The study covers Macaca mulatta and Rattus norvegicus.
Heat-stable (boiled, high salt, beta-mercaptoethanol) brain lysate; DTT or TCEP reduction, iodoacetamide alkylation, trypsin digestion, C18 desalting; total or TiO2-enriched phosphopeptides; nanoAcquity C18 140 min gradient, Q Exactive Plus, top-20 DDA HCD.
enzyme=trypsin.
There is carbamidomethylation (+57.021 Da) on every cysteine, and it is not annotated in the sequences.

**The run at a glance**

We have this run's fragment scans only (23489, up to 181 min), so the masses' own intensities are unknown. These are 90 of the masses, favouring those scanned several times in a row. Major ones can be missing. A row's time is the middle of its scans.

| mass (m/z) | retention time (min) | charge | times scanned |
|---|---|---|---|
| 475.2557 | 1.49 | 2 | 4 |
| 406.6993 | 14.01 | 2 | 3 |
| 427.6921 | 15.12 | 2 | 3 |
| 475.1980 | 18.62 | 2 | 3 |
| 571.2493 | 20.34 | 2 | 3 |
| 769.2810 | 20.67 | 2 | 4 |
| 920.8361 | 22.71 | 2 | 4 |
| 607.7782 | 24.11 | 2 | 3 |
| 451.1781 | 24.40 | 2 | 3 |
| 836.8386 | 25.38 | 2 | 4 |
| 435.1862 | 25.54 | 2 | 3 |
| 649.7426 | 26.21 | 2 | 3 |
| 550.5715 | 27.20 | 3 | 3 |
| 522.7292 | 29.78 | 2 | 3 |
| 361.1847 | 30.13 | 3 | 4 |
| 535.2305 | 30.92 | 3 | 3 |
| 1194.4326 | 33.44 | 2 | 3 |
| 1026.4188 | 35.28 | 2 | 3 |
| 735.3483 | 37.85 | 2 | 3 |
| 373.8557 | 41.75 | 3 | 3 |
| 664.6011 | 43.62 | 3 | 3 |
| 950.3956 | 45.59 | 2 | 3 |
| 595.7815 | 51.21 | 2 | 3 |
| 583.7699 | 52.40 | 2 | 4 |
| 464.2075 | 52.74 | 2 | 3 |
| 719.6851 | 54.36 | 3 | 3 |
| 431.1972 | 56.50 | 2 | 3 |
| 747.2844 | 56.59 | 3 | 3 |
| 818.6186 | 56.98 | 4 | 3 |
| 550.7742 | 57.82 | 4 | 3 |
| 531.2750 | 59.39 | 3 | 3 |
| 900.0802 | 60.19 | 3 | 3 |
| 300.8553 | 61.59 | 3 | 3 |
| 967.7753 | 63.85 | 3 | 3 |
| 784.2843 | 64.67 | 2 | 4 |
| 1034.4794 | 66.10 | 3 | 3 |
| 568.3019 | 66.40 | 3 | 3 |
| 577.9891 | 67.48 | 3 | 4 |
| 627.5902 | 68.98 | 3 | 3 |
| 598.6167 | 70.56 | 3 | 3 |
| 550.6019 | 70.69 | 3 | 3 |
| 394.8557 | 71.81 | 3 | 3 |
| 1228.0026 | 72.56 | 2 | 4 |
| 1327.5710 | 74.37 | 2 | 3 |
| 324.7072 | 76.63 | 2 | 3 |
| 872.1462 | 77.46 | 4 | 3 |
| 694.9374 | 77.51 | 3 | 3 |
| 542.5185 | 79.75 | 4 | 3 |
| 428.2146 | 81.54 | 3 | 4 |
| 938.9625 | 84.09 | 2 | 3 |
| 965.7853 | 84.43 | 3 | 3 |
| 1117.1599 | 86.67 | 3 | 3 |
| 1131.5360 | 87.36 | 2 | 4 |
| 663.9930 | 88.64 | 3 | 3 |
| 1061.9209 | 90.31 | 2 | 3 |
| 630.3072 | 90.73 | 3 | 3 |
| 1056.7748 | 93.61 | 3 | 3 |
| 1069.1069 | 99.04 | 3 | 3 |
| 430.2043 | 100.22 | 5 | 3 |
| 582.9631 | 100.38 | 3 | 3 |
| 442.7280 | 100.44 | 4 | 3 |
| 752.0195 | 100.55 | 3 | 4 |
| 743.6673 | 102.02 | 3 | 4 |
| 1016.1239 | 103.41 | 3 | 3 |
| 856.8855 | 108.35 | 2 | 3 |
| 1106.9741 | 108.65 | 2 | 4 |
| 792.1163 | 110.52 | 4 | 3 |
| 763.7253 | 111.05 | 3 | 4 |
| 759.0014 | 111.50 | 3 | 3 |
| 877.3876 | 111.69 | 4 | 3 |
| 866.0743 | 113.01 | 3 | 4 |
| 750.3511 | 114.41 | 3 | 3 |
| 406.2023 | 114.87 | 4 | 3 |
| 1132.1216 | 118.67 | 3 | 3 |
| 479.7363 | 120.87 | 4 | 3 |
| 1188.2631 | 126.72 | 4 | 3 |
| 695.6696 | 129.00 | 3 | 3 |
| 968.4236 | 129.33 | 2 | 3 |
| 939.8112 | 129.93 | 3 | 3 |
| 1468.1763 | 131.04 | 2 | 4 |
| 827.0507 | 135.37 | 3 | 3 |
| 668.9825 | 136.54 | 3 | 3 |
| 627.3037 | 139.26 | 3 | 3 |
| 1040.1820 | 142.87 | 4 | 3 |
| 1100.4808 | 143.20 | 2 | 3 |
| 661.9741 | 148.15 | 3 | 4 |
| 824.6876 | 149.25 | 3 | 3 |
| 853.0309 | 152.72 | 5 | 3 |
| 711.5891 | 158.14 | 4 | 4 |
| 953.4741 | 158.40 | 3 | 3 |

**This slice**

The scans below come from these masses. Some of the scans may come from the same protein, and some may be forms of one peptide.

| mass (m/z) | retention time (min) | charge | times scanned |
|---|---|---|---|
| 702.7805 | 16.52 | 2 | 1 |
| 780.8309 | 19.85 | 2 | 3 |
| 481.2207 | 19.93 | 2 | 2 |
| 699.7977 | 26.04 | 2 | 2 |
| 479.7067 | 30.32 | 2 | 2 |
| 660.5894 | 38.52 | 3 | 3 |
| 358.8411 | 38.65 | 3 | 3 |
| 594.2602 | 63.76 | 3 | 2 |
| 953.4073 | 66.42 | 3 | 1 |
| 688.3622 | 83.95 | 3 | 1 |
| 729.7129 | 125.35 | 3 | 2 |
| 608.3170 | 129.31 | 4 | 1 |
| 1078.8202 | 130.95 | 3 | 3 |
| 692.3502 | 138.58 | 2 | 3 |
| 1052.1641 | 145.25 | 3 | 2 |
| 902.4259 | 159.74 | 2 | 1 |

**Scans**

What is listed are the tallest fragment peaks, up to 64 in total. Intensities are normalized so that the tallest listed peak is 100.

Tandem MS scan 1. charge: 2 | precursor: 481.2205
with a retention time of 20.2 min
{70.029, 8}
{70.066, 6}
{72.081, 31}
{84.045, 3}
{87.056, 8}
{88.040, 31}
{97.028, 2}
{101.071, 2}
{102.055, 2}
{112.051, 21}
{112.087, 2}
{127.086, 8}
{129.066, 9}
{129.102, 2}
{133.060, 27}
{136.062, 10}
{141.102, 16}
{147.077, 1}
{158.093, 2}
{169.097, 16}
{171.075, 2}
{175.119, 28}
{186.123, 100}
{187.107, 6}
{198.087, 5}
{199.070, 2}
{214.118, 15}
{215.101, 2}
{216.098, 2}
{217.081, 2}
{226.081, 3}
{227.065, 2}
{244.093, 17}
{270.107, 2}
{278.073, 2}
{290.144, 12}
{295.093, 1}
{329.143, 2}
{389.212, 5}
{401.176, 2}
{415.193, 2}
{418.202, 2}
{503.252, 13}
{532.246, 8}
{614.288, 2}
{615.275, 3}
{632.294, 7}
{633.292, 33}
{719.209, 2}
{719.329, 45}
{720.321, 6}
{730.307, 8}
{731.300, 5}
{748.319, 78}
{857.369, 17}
Peak assignments:
* 175.12 = y1+
* 290.14 = y2+
* 418.20 = y3+
* 532.25 = y4+
* 633.29 = y5+
* 748.32 = y6+
* 214.12 = b2+
* 329.14 = b3+
* 158.09 = y1-NH3+
* 401.18 = y3-NH3+
* 615.28 = y5-H2O+
* 730.31 = y6-H2O+
* 731.30 = y6-NH3+
* 415.19 = y7-H2O++
* 87.06 = a1+
* 186.12 = a2+
* 187.11 = int VD-CO
* 198.09 = int TN-H2O
* 199.07 = int DT-H2O
* 215.10 = int VD
* 216.10 = int TN
* 217.08 = int DT
* 244.09 = int QD
* 72.08 = immonium V
* 84.05 = immonium Q-NH3
* 88.04 = immonium D
* 101.07 = immonium Q
* 112.09 = immonium R-NH3
Candidate peptides:
1. NVDTNQDR | 99%
Protein: Nucleobindin-1 (NUCB1, F6ZVE3)

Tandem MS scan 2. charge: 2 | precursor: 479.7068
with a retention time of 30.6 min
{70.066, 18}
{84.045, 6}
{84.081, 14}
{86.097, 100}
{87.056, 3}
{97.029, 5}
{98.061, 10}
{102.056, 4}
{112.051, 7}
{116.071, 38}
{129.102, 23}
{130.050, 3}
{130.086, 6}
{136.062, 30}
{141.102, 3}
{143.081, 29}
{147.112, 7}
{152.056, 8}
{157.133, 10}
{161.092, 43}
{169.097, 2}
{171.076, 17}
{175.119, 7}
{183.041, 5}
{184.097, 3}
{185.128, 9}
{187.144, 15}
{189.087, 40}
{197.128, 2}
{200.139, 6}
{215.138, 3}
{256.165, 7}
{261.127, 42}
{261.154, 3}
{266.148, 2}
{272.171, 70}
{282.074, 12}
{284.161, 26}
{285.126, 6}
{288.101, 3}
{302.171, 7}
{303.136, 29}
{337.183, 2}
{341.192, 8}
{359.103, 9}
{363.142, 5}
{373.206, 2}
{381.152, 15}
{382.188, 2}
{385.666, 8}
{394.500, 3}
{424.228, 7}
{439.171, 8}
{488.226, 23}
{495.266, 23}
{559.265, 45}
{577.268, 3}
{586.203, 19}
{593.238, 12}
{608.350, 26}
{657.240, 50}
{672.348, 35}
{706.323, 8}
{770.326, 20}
Peak assignments:
* 175.12 = y1+
* 272.17 = y2+
* 439.17 = y3+
* 586.20 = y4+
* 657.24 = y5+
* 770.33 = y6+
* 385.67 = y6++
* 189.09 = b2+
* 302.17 = b3+
* 373.21 = b4+
* 341.19 = y3-H3PO4+
* 488.23 = y4-H3PO4+
* 559.27 = y5-H3PO4+
* 672.35 = y6-H3PO4+
* 706.32 = y6-CH4SO+
* 171.08 = b2-H2O+
* 284.16 = b3-H2O+
* 161.09 = a2+
* 157.13 = int LA-CO
* 185.13 = int LA
* 187.14 = int TL-CO
* 197.13 = int TL-H2O
* 215.14 = int TL
* 70.07 = immonium P
* 86.10 = immonium L/I
Candidate peptides:
1. STLAM(ox)S(ph)PR | 99%
Protein: Protein phosphatase 1 regulatory subunit 1A (EGK_03740, A0A8J8XGA7)

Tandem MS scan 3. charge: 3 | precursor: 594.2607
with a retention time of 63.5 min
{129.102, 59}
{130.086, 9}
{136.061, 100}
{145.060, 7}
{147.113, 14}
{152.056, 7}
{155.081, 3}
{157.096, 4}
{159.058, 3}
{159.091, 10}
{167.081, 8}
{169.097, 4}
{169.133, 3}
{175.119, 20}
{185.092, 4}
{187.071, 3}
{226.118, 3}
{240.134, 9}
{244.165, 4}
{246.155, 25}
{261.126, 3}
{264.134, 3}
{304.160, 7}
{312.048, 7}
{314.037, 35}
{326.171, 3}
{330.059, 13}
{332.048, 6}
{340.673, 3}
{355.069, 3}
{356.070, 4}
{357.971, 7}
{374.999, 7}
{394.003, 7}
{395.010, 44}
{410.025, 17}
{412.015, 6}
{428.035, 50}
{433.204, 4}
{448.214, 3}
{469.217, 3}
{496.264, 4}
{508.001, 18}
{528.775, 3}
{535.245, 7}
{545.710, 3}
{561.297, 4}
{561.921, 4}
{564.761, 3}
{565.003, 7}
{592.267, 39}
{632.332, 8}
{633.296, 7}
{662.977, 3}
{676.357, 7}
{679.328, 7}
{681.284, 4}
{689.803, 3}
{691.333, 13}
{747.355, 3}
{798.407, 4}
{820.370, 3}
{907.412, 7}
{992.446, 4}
Peak assignments:
* 175.12 = y1+
* 246.16 = y2+
* 448.21 = y4+
* 535.25 = y5+
* 592.27 = y6+
* 691.33 = y7+
* 820.37 = y8+
* 907.41 = y9+
* 681.28 = y13-H2O++
* 679.33 = b6-H3PO4+
* 992.45 = b9-H3PO4+
* 159.09 = immonium W
Candidate peptides:
1. WKSHS(ph)APSEVGSSDAR | 75%
2. WKS(ph)HSAPSEVGSSDAR | 25%
The site of the modification is ambiguous.
Protein: Leucine zipper protein 1 (LUZP1, A0A1D5Q724)

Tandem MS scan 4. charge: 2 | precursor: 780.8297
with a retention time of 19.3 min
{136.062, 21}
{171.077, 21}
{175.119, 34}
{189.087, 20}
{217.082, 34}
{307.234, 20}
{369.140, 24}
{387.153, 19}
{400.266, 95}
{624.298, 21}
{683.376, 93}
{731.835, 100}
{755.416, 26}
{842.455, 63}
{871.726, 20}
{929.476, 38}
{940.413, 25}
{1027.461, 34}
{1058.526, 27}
Peak assignments:
* 175.12 = y1+
* 400.27 = y3+
* 940.41 = y8+
* 1027.46 = y9+
* 217.08 = b2+
* 755.42 = y7-H3PO4+
* 842.46 = y8-H3PO4+
* 929.48 = y9-H3PO4+
* 1058.53 = y10-H3PO4+
* 387.15 = b4-H2O+
* 189.09 = a2+
* 731.84 = precursor-H3PO4++
Candidate peptides:
1. TDSTESSGTQS(ph)PKR | 90%
2. TDSTESSGT(ph)QSPKR | 5%
The site of the modification is ambiguous.
Protein: Adenomatous polyposis coli protein (EGK_16751, G7MVJ3)

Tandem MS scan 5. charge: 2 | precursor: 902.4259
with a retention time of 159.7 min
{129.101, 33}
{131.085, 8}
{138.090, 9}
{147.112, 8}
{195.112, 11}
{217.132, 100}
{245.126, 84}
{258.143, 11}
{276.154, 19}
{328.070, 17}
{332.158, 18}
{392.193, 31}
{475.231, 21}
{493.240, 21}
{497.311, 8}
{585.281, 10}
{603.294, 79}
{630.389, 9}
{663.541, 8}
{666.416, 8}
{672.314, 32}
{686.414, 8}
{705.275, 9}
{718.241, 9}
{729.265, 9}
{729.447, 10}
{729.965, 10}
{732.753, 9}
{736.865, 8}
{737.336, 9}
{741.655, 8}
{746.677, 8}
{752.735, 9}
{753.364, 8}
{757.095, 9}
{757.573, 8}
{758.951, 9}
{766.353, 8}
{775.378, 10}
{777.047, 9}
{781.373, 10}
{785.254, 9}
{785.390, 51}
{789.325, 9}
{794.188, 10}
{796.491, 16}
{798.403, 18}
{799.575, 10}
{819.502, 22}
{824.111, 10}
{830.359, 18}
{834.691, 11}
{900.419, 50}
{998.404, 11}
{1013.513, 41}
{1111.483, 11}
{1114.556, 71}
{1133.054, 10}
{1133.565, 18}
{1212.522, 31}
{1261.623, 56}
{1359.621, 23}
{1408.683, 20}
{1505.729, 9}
Peak assignments:
* 147.11 = y1+
* 276.15 = y2+
* 603.29 = y5+
* 998.40 = y8+
* 1111.48 = y9+
* 1212.52 = y10+
* 129.10 = y1-H2O+
* 258.14 = y2-H2O+
* 585.28 = y5-H2O+
* 672.31 = y6-H3PO4+
* 785.39 = y7-H3PO4+
* 900.42 = y8-H3PO4+
* 1013.51 = y9-H3PO4+
* 1114.56 = y10-H3PO4+
* 1261.62 = y11-H3PO4+
* 1408.68 = y12-H3PO4+
* 1505.73 = y13-H3PO4+
* 753.36 = y13-H3PO4++
* 217.13 = int PF-CO
* 245.13 = int PF
* 332.16 = int SPF
* 392.19 = int PFF
* 493.24 = int PFFT
Candidate peptides:
1. LSPFFTLDLS(ph)PTEEK | 99%
Protein: Rho GTPase-activating protein 32 (ARHGAP32, A0A5F8AFZ7)

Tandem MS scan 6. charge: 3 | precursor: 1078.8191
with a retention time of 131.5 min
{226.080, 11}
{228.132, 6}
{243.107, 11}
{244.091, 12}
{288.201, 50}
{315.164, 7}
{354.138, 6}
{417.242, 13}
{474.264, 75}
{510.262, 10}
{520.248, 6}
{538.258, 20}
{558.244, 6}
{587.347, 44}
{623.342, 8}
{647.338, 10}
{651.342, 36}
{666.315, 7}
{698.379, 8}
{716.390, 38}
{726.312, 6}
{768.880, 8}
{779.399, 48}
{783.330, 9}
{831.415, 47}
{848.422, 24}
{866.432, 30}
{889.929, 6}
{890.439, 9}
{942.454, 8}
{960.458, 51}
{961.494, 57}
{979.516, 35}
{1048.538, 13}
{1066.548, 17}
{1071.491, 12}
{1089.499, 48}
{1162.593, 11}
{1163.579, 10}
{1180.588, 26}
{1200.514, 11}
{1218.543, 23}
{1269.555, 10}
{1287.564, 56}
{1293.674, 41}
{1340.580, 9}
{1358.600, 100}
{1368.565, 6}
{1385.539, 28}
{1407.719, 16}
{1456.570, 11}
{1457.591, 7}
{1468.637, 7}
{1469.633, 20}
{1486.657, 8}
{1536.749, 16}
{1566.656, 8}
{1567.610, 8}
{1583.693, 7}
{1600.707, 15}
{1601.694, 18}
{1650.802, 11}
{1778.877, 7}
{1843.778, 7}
Peak assignments:
* 288.20 = y2+
* 417.24 = y3+
* 474.26 = y4+
* 587.35 = y5+
* 716.39 = y6+
* 831.42 = y7+
* 960.46 = y8+
* 1089.50 = y9+
* 1218.54 = y10+
* 1385.54 = y11+
* 1456.57 = y12+
* 538.26 = b5+
* 651.34 = b6+
* 779.40 = b7+
* 866.43 = b8+
* 979.52 = b9+
* 1066.55 = b10+
* 1180.59 = b11+
* 1293.67 = b12+
* 647.34 = b12++
* 1407.72 = b13+
* 1536.75 = b14+
* 768.88 = b14++
* 1650.80 = b15+
* 889.93 = b16++
* 698.38 = y6-H2O+
* 942.45 = y8-H2O+
* 1071.49 = y9-H2O+
* 1287.56 = y11-H3PO4+
* 1358.60 = y12-H3PO4+
* 1486.66 = y13-H3PO4+
* 1567.61 = y13-NH3+
* 1600.71 = y14-H3PO4+
* 1843.78 = y16-H3PO4+
* 1340.58 = y23-NH3++
* 520.25 = b5-H2O+
* 848.42 = b8-H2O+
* 1048.54 = b10-H2O+
* 510.26 = a5+
* 226.08 = int NE-H2O
* 228.13 = int NL
* 243.11 = int NQ
* 244.09 = int NE
* 315.16 = int ISN
* 354.14 = int ESH
Candidate peptides:
1. IAESHLQSISNLNENQAS(ph)EEEDELGELR | 99%
Protein: Protein phosphatase 1 regulatory subunit 1B (PPP1R1B, F7CTZ0)

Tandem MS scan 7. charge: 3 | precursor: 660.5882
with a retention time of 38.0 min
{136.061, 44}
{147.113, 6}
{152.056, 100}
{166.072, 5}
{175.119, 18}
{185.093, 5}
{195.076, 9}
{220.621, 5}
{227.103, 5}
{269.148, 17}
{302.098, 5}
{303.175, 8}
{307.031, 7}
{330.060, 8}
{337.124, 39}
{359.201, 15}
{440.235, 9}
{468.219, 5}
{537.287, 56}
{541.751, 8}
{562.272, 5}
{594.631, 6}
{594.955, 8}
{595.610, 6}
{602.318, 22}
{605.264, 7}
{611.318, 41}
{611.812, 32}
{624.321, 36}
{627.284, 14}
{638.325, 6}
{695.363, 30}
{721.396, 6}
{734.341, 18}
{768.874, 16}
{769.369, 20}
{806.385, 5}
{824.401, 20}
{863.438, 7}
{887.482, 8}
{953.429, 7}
Peak assignments:
* 175.12 = y1+
* 303.18 = y2+
* 440.24 = y3+
* 220.62 = y3++
* 537.29 = y4+
* 269.15 = y4++
* 624.32 = y5+
* 695.36 = y6+
* 824.40 = y7+
* 953.43 = y8+
* 541.75 = y9++
* 806.39 = y7-H2O+
* 468.22 = y8-H2O++
Candidate peptides:
1. LSEHS(ph)S(ph)PEEEASPHQR | 60%
2. LS(ph)EHSS(ph)PEEEASPHQR | 25%
3. LS(ph)EHS(ph)SPEEEASPHQR | 15%
The site of the modification is ambiguous.
Protein: Protein phosphatase 1 regulatory subunit 1B (PPP1R1B, F7CTZ0)

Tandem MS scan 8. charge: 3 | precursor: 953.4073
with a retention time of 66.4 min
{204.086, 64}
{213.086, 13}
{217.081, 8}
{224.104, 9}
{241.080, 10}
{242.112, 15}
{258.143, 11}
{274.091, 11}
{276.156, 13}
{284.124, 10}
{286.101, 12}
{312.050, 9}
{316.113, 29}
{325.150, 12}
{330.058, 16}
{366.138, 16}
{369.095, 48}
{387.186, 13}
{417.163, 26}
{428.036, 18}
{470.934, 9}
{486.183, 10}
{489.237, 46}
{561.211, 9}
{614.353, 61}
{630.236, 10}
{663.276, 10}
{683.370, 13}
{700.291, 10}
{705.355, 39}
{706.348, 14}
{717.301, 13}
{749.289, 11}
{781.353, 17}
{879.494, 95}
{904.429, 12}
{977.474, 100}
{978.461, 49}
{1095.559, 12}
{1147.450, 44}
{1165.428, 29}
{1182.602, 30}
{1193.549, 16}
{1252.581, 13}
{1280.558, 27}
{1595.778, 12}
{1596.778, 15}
Peak assignments:
* 276.16 = y2+
* 614.35 = y5+
* 781.35 = y6+
* 977.47 = y8+
* 489.24 = y8++
* 1193.55 = y10+
* 1280.56 = y11+
* 316.11 = b3+
* 417.16 = b4+
* 561.21 = b6+
* 1165.43 = b11+
* 258.14 = y2-H2O+
* 387.19 = y3-NH3+
* 683.37 = y6-H3PO4+
* 879.49 = y8-H3PO4+
* 1095.56 = y10-H3PO4+
* 1182.60 = y11-H3PO4+
* 1595.78 = y16-H3PO4+
* 486.18 = b5-H2O+
* 630.24 = b7-H2O+
* 1147.45 = b11-H2O+
* 217.08 = int SE
* 224.10 = int PGS-H2O
* 242.11 = int PGS
* 1596.78 = y16-H3PO4+ 13C
Candidate peptides:
1. DAETSGSQCQTPGSTASSEPVS(ph)PLQEK | 90%
Protein: Rho GTPase-activating protein 32 (ARHGAP32, A0A5F8AFZ7)

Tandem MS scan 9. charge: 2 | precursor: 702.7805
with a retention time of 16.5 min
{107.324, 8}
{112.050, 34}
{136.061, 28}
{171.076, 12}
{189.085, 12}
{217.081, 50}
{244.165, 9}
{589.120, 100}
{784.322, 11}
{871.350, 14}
Against scan 4, this peptide measures about 156.10 Da lighter. Recurring here: that scan's b2+. Moved by the same mass: that scan's y3+ to 244.17 (y2+ here), y8+ to 784.32 (y7+ here), y9+ to 871.35 (y8+ here).
Peak assignments:
* 244.17 = y2+
* 784.32 = y7+
* 871.35 = y8+
* 217.08 = b2+
* 189.09 = a2+
Candidate peptides:
1. TDSTESSGTQS(ph)PK | 65%
2. TDSTESS(ph)GTQSPK | 10%
3. TDSTESSGT(ph)QSPK | 10%
4. none of these | 15%
The site of the modification is ambiguous.
Protein: Adenomatous polyposis coli protein (EGK_16751, G7MVJ3)

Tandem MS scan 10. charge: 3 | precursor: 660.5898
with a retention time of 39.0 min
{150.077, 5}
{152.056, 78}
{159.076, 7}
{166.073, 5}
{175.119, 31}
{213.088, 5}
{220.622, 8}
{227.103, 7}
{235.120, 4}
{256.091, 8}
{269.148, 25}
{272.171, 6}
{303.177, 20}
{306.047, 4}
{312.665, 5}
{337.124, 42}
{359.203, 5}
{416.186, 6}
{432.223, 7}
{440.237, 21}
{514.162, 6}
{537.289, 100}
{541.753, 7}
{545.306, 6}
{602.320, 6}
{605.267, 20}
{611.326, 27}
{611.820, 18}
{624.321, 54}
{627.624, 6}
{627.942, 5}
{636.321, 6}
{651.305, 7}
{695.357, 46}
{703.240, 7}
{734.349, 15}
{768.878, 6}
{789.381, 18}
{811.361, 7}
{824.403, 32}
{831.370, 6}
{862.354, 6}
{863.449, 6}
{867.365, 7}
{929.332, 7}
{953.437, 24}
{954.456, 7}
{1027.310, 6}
Peak assignments:
* 175.12 = y1+
* 303.18 = y2+
* 440.24 = y3+
* 220.62 = y3++
* 537.29 = y4+
* 269.15 = y4++
* 624.32 = y5+
* 312.67 = y5++
* 695.36 = y6+
* 824.40 = y7+
* 953.44 = y8+
* 541.75 = y9++
* 1027.31 = b8+
* 514.16 = b8++
* 703.24 = b6-H3PO4+
* 929.33 = b8-H3PO4+
* 159.08 = int AS
* 227.10 = int PE
* 235.12 = int PH
Candidate peptides:
1. LSEHS(ph)S(ph)PEEEASPHQR | 55%
2. LS(ph)EHSS(ph)PEEEASPHQR | 30%
3. LS(ph)EHS(ph)SPEEEASPHQR | 15%
The site of the modification is ambiguous.
Protein: Protein phosphatase 1 regulatory subunit 1B (PPP1R1B, F7CTZ0)

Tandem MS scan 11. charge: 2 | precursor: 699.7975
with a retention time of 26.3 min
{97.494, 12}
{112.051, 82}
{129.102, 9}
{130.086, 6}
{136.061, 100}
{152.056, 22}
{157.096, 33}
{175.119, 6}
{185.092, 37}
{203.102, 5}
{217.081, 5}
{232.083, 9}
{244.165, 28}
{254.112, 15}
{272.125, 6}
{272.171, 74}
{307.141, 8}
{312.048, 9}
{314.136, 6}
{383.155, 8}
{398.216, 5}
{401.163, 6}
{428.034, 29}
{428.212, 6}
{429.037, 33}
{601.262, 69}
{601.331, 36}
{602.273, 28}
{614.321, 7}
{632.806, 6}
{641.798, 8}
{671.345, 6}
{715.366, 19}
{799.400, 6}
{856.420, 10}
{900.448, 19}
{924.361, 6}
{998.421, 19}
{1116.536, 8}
Peak assignments:
* 175.12 = y1+
* 272.17 = y2+
* 998.42 = y9+
* 185.09 = b2+
* 272.13 = b3+
* 401.16 = b4+
* 614.32 = y6-H3PO4+
* 715.37 = y7-H3PO4+
* 900.45 = y9-H3PO4+
* 1116.54 = y11-H3PO4+
* 254.11 = b3-H2O+
* 383.16 = b4-H2O+
* 157.10 = a2+
* 314.14 = int PSE
Candidate peptides:
1. SPSEGQTATTS(ph)PR | 85%
2. SPSEGQTAT(ph)TSPR | 5%
The site of the modification is ambiguous.
Protein: Adenomatous polyposis coli protein (EGK_16751, G7MVJ3)

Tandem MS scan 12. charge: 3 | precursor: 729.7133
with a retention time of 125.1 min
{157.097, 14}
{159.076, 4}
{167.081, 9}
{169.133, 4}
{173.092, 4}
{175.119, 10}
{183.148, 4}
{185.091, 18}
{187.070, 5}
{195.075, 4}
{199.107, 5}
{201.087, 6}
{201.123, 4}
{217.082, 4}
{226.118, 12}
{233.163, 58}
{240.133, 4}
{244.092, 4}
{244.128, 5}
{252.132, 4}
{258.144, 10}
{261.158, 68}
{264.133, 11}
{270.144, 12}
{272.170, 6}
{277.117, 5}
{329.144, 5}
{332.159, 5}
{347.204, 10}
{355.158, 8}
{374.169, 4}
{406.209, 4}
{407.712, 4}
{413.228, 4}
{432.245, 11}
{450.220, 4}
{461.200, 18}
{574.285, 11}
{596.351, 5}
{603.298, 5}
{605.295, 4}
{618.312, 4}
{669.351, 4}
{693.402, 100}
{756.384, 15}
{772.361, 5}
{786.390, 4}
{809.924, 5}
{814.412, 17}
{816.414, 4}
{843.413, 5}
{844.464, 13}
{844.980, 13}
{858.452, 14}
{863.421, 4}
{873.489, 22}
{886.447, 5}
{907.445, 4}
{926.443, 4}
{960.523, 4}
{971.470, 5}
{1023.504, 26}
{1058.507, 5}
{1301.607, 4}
Peak assignments:
* 175.12 = y1+
* 272.17 = y2+
* 596.35 = y5+
* 693.40 = y6+
* 347.20 = y6++
* 971.47 = y8+
* 1058.51 = y9+
* 1301.61 = y11+
* 907.45 = y17++
* 605.30 = y17+++
* 261.16 = b2+
* 873.49 = y8-H3PO4+
* 960.52 = y9-H3PO4+
* 809.92 = y16-H3PO4++
* 858.45 = y17-H3PO4++
* 233.16 = a2+
* 157.10 = int PS-CO
* 159.08 = int AD-CO
* 167.08 = int PS-H2O
* 185.09 = int PS
* 187.07 = int AD
* 201.12 = int SL
* 240.13 = int GSL-H2O
* 244.13 = int DK
* 258.14 = int GSL
* 329.14 = int PSGS
Candidate peptides:
1. IFLPSGSLADKSPT(ph)PPNLPR | 95%
Protein: Rho GTPase-activating protein 32 (ARHGAP32, A0A5F8AFZ7)

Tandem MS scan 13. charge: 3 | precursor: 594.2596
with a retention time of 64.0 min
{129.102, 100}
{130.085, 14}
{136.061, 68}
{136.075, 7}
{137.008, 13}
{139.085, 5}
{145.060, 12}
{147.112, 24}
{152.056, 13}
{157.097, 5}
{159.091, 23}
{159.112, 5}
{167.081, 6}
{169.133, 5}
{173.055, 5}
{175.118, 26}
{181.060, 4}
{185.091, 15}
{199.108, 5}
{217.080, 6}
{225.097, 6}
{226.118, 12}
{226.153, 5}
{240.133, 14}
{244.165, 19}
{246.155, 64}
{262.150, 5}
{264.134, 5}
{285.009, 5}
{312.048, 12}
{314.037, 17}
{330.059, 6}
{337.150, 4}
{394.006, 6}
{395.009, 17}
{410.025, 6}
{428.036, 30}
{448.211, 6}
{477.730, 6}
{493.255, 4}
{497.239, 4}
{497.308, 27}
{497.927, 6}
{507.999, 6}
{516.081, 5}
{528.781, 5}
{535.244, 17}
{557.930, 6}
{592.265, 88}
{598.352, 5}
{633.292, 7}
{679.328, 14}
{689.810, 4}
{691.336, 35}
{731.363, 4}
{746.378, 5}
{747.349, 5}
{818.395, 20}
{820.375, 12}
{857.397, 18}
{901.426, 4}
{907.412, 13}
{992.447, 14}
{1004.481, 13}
Peak assignments:
* 175.12 = y1+
* 246.16 = y2+
* 448.21 = y4+
* 535.24 = y5+
* 592.27 = y6+
* 691.34 = y7+
* 820.38 = y8+
* 907.41 = y9+
* 679.33 = b6-H3PO4+
* 992.45 = b9-H3PO4+
* 159.09 = immonium W
Candidate peptides:
1. WKSHS(ph)APSEVGSSDAR | 60%
2. WKS(ph)HSAPSEVGSSDAR | 35%
The site of the modification is ambiguous.
Protein: Leucine zipper protein 1 (LUZP1, A0A1D5Q724)

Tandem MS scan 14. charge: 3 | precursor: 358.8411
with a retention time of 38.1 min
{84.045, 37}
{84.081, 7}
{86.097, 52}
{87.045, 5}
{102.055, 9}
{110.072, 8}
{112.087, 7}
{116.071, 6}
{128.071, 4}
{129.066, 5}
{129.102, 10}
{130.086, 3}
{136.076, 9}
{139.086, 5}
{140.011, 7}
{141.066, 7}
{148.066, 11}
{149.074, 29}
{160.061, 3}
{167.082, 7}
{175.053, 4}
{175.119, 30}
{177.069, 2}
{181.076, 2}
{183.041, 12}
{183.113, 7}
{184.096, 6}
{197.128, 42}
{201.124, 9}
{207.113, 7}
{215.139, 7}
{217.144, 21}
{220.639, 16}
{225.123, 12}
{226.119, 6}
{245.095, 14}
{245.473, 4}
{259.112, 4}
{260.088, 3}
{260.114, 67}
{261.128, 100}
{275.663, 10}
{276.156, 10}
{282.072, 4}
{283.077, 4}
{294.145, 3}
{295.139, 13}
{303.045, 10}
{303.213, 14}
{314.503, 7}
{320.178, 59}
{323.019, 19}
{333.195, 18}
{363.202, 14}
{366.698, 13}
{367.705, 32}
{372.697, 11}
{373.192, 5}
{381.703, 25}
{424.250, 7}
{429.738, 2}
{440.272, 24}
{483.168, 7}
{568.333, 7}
Peak assignments:
* 175.12 = y1+
* 303.21 = y2+
* 440.27 = y3+
* 220.64 = y3++
* 568.33 = y4+
* 333.20 = y5++
* 276.16 = y4-NH3++
* 367.71 = y6-H3PO4++
* 424.25 = y7-H3PO4++
* 225.12 = b2-H2O+
* 102.06 = a1+
* 215.14 = a2+
* 84.05 = immonium E-H2O
* 84.08 = immonium K-NH3
* 86.10 = immonium L/I
* 110.07 = immonium H
* 112.09 = immonium R-NH3
Candidate peptides:
1. ELS(ph)PQHKR | 99%
Protein: Leucine zipper protein 1 (LUZP1, A0A1D5Q724)

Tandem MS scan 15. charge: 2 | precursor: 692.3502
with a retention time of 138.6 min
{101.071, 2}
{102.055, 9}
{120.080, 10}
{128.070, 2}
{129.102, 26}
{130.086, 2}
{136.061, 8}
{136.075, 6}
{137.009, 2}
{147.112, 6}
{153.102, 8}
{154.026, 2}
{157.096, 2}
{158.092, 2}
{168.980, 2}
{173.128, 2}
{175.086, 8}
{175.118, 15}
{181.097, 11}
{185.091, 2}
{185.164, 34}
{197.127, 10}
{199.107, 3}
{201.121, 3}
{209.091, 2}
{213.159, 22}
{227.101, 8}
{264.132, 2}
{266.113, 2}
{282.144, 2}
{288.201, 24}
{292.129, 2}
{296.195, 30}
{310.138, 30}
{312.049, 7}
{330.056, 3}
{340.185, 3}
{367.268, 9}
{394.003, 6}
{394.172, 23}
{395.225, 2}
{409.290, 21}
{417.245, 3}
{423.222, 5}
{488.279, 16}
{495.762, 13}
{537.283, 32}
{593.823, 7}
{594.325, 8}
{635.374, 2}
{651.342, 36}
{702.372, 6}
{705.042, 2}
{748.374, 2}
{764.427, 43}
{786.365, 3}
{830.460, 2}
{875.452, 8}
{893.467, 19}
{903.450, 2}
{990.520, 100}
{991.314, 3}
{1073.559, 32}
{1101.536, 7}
Peak assignments:
* 175.12 = y1+
* 288.20 = y2+
* 417.25 = y3+
* 488.28 = y4+
* 651.34 = y5+
* 764.43 = y6+
* 893.47 = y7+
* 990.52 = y8+
* 495.76 = y8++
* 213.16 = b2+
* 394.17 = b3+
* 158.09 = y1-NH3+
* 875.45 = y7-H2O+
* 1073.56 = y9-H3PO4+
* 537.28 = y9-H3PO4++
* 593.82 = y10-H3PO4++
* 296.20 = b3-H3PO4+
* 635.37 = b6-H3PO4+
* 185.16 = a2+
* 199.11 = int PE-CO
* 209.09 = int PE-H2O
* 227.10 = int PE
* 340.19 = int PEL
* 102.06 = immonium E
* 136.08 = immonium Y
* 594.33 = y10-H3PO4++ 13C
Candidate peptides:
1. VLT(ph)PELYAELR | 99%
Protein: Creatine kinase B-type (CKB, A0A1D5RHN0)

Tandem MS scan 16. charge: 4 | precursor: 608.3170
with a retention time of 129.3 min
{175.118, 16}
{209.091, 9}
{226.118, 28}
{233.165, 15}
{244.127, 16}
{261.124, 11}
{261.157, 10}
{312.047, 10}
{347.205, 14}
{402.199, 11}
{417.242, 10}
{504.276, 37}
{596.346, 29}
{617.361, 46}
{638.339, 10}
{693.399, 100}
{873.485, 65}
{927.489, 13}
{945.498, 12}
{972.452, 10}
Relative to scan 12, this peptide measures about 243.12 Da heavier. Recurring here: scan 12's y1+, y5+, y6+ and y6++. Shifted by that mass: scan 12's b2+ to 504.28 (b4+ here).
Peak assignments:
* 175.12 = y1+
* 596.35 = y5+
* 693.40 = y6+
* 347.21 = y6++
* 244.13 = b2+
* 504.28 = b4+
* 617.36 = b5+
* 945.50 = b9+
* 873.49 = y8-H3PO4+
* 226.12 = b2-H2O+
* 927.49 = b9-H2O+
* 233.17 = int IF-CO
* 261.16 = int IF
* 402.20 = int ADKS
Candidate peptides:
1. DKIFLPSGSLADKSPT(ph)PPNLPR | 75%
2. DKIFLPSGSLADKS(ph)PTPPNLPR | 15%
The site of the modification is ambiguous.
Protein: Rho GTPase-activating protein 32 (ARHGAP32, A0A5F8AFZ7)

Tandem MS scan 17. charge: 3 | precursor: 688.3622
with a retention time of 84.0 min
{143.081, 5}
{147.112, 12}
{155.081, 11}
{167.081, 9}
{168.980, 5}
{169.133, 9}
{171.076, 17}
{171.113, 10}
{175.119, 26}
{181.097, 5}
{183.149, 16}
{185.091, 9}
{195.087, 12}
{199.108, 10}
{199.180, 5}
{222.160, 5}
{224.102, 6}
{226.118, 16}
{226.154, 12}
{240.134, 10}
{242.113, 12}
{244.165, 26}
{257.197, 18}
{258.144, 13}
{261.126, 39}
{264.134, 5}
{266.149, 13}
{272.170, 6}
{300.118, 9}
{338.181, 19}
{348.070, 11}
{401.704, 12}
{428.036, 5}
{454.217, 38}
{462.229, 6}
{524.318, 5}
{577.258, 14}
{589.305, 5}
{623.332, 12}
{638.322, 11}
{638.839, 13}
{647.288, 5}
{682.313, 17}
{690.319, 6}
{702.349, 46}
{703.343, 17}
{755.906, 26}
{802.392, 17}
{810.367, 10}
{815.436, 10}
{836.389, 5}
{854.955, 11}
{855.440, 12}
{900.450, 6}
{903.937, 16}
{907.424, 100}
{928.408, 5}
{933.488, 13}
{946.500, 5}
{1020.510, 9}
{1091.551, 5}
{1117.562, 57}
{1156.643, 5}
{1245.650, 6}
Peak assignments:
* 175.12 = y1+
* 338.18 = y2+
* 682.31 = y5+
* 810.37 = y6+
* 907.42 = y7+
* 454.22 = y7++
* 1020.51 = y8+
* 1117.56 = y9+
* 1245.65 = y10+
* 623.33 = y10++
* 903.94 = y15++
* 257.20 = b2+
* 946.50 = b8+
* 1156.64 = b10+
* 755.91 = y13-H3PO4++
* 854.96 = y15-H3PO4++
* 524.32 = b5-H3PO4+
* 171.11 = int PT-CO
* 181.10 = int PT-H2O
* 199.11 = int PT
* 226.12 = int PQ
* 226.15 = int KP
* 690.32 = int PTS(ph)PVK
Candidate peptides:
1. KKPTS(ph)PVKPIPQNTEYR | 95%
Protein: Adenomatous polyposis coli protein (EGK_16751, G7MVJ3)

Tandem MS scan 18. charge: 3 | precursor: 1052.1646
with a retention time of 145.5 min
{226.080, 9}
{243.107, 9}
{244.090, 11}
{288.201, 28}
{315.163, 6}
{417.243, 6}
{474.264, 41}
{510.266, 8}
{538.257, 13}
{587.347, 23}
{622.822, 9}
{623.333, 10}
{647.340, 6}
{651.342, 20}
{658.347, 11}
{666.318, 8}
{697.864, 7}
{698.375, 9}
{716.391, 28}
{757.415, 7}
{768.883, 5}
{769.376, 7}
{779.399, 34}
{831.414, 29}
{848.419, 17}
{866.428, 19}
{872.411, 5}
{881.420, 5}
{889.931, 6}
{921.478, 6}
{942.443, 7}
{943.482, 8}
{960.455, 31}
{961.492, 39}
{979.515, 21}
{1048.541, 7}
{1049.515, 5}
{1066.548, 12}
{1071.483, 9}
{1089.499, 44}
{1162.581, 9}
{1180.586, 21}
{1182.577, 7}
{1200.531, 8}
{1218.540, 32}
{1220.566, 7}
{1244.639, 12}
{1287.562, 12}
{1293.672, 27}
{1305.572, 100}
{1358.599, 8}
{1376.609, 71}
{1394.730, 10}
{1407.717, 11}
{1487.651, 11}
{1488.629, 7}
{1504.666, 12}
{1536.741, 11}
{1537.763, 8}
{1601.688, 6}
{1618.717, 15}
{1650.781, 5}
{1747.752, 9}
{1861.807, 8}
Compared with scan 6, this peptide measures about 79.96 Da lighter. Recurring here: that scan's y3+, y4+, y5+, y6+, y7+, y8+, y9+ and y10+. Shifted by that mass: scan 6's y11+ to 1305.57, y12+ to 1376.61.
Peak assignments:
* 288.20 = y2+
* 417.24 = y3+
* 474.26 = y4+
* 587.35 = y5+
* 716.39 = y6+
* 831.41 = y7+
* 960.46 = y8+
* 1089.50 = y9+
* 1218.54 = y10+
* 1305.57 = y11+
* 1376.61 = y12+
* 1504.67 = y13+
* 1618.72 = y14+
* 1747.75 = y15+
* 1861.81 = y16+
* 538.26 = b5+
* 651.34 = b6+
* 779.40 = b7+
* 866.43 = b8+
* 979.52 = b9+
* 1066.55 = b10+
* 1180.59 = b11+
* 1293.67 = b12+
* 647.34 = b12++
* 1407.72 = b13+
* 768.88 = b14++
* 889.93 = b16++
* 698.38 = y6-H2O+
* 942.44 = y8-H2O+
* 1071.48 = y9-H2O+
* 1200.53 = y10-H2O+
* 1287.56 = y11-H2O+
* 1358.60 = y12-H2O+
* 1487.65 = y13-NH3+
* 1601.69 = y14-NH3+
* 848.42 = b8-H2O+
* 1048.54 = b10-H2O+
* 1049.52 = b10-NH3+
* 1162.58 = b11-H2O+
* 881.42 = b16-NH3++
* 510.27 = a5+
* 226.08 = int NE-H2O
* 243.11 = int NQ
* 244.09 = int NE
* 315.16 = int ISN
Candidate peptides:
1. IAESHLQSISNLNENQASEEEDELGELR | 99%
Protein: Protein phosphatase 1 regulatory subunit 1B (PPP1R1B, F7CTZ0)

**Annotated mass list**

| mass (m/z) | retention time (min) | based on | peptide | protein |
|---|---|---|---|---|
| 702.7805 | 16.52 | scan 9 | TDSTESSGTQS(ph)PK (site uncertain) | Adenomatous polyposis coli protein (G7MVJ3) |
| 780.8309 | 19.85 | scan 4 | TDSTESSGTQS(ph)PKR (site uncertain) | Adenomatous polyposis coli protein (G7MVJ3) |
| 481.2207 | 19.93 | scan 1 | NVDTNQDR | NUCB1 |
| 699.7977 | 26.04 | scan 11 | SPSEGQTATTS(ph)PR (site uncertain) | Adenomatous polyposis coli protein (G7MVJ3) |
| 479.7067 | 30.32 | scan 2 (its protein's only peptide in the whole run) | STLAM(ox)S(ph)PR | Protein phosphatase 1 regulatory subunit 1A (A0A8J8XGA7) (rests on one peptide) |
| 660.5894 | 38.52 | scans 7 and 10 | LSEHS(ph)S(ph)PEEEASPHQR (site uncertain) | PPP1R1B |
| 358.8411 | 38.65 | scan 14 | ELS(ph)PQHKR | LUZP1 |
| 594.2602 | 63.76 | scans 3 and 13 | WKSHS(ph)APSEVGSSDAR (site uncertain) | LUZP1 |
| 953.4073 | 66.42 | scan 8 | DAETSGSQCQTPGSTASSEPVS(ph)PLQEK | ARHGAP32 |
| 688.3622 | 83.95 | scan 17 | KKPTS(ph)PVKPIPQNTEYR | Adenomatous polyposis coli protein (G7MVJ3) |
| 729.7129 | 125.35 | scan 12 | IFLPSGSLADKSPT(ph)PPNLPR | ARHGAP32 |
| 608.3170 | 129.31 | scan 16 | DKIFLPSGSLADKSPT(ph)PPNLPR (site uncertain) | ARHGAP32 |
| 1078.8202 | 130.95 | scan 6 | IAESHLQSISNLNENQAS(ph)EEEDELGELR | PPP1R1B |
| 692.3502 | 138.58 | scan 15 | VLT(ph)PELYAELR | CKB |
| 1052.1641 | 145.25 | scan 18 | IAESHLQSISNLNENQASEEEDELGELR | PPP1R1B |
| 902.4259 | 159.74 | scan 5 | LSPFFTLDLS(ph)PTEEK | ARHGAP32 |

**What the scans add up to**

- Scans 3, 13 and 14: 2 peptides of Leucine zipper protein 1 (LUZP1, A0A1D5Q724). These scans cover residues 392-399 and 901-916 of its 1075 residues.
- Scans 4, 9, 11 and 17: 4 peptides of Adenomatous polyposis coli protein (EGK_16751, G7MVJ3). These scans cover residues 1864-1880, 2355-2367 and 2914-2927 of its 2937 residues.
- Scans 5, 8, 12 and 16: 4 peptides of Rho GTPase-activating protein 32 (ARHGAP32, A0A5F8AFZ7). These scans cover residues 863-904 and 1271-1292 of its 2136 residues.
- Scans 6, 7, 10 and 18: 2 peptides of Protein phosphatase 1 regulatory subunit 1B (PPP1R1B, F7CTZ0). These scans cover residues 41-56 and 85-112 of its 225 residues.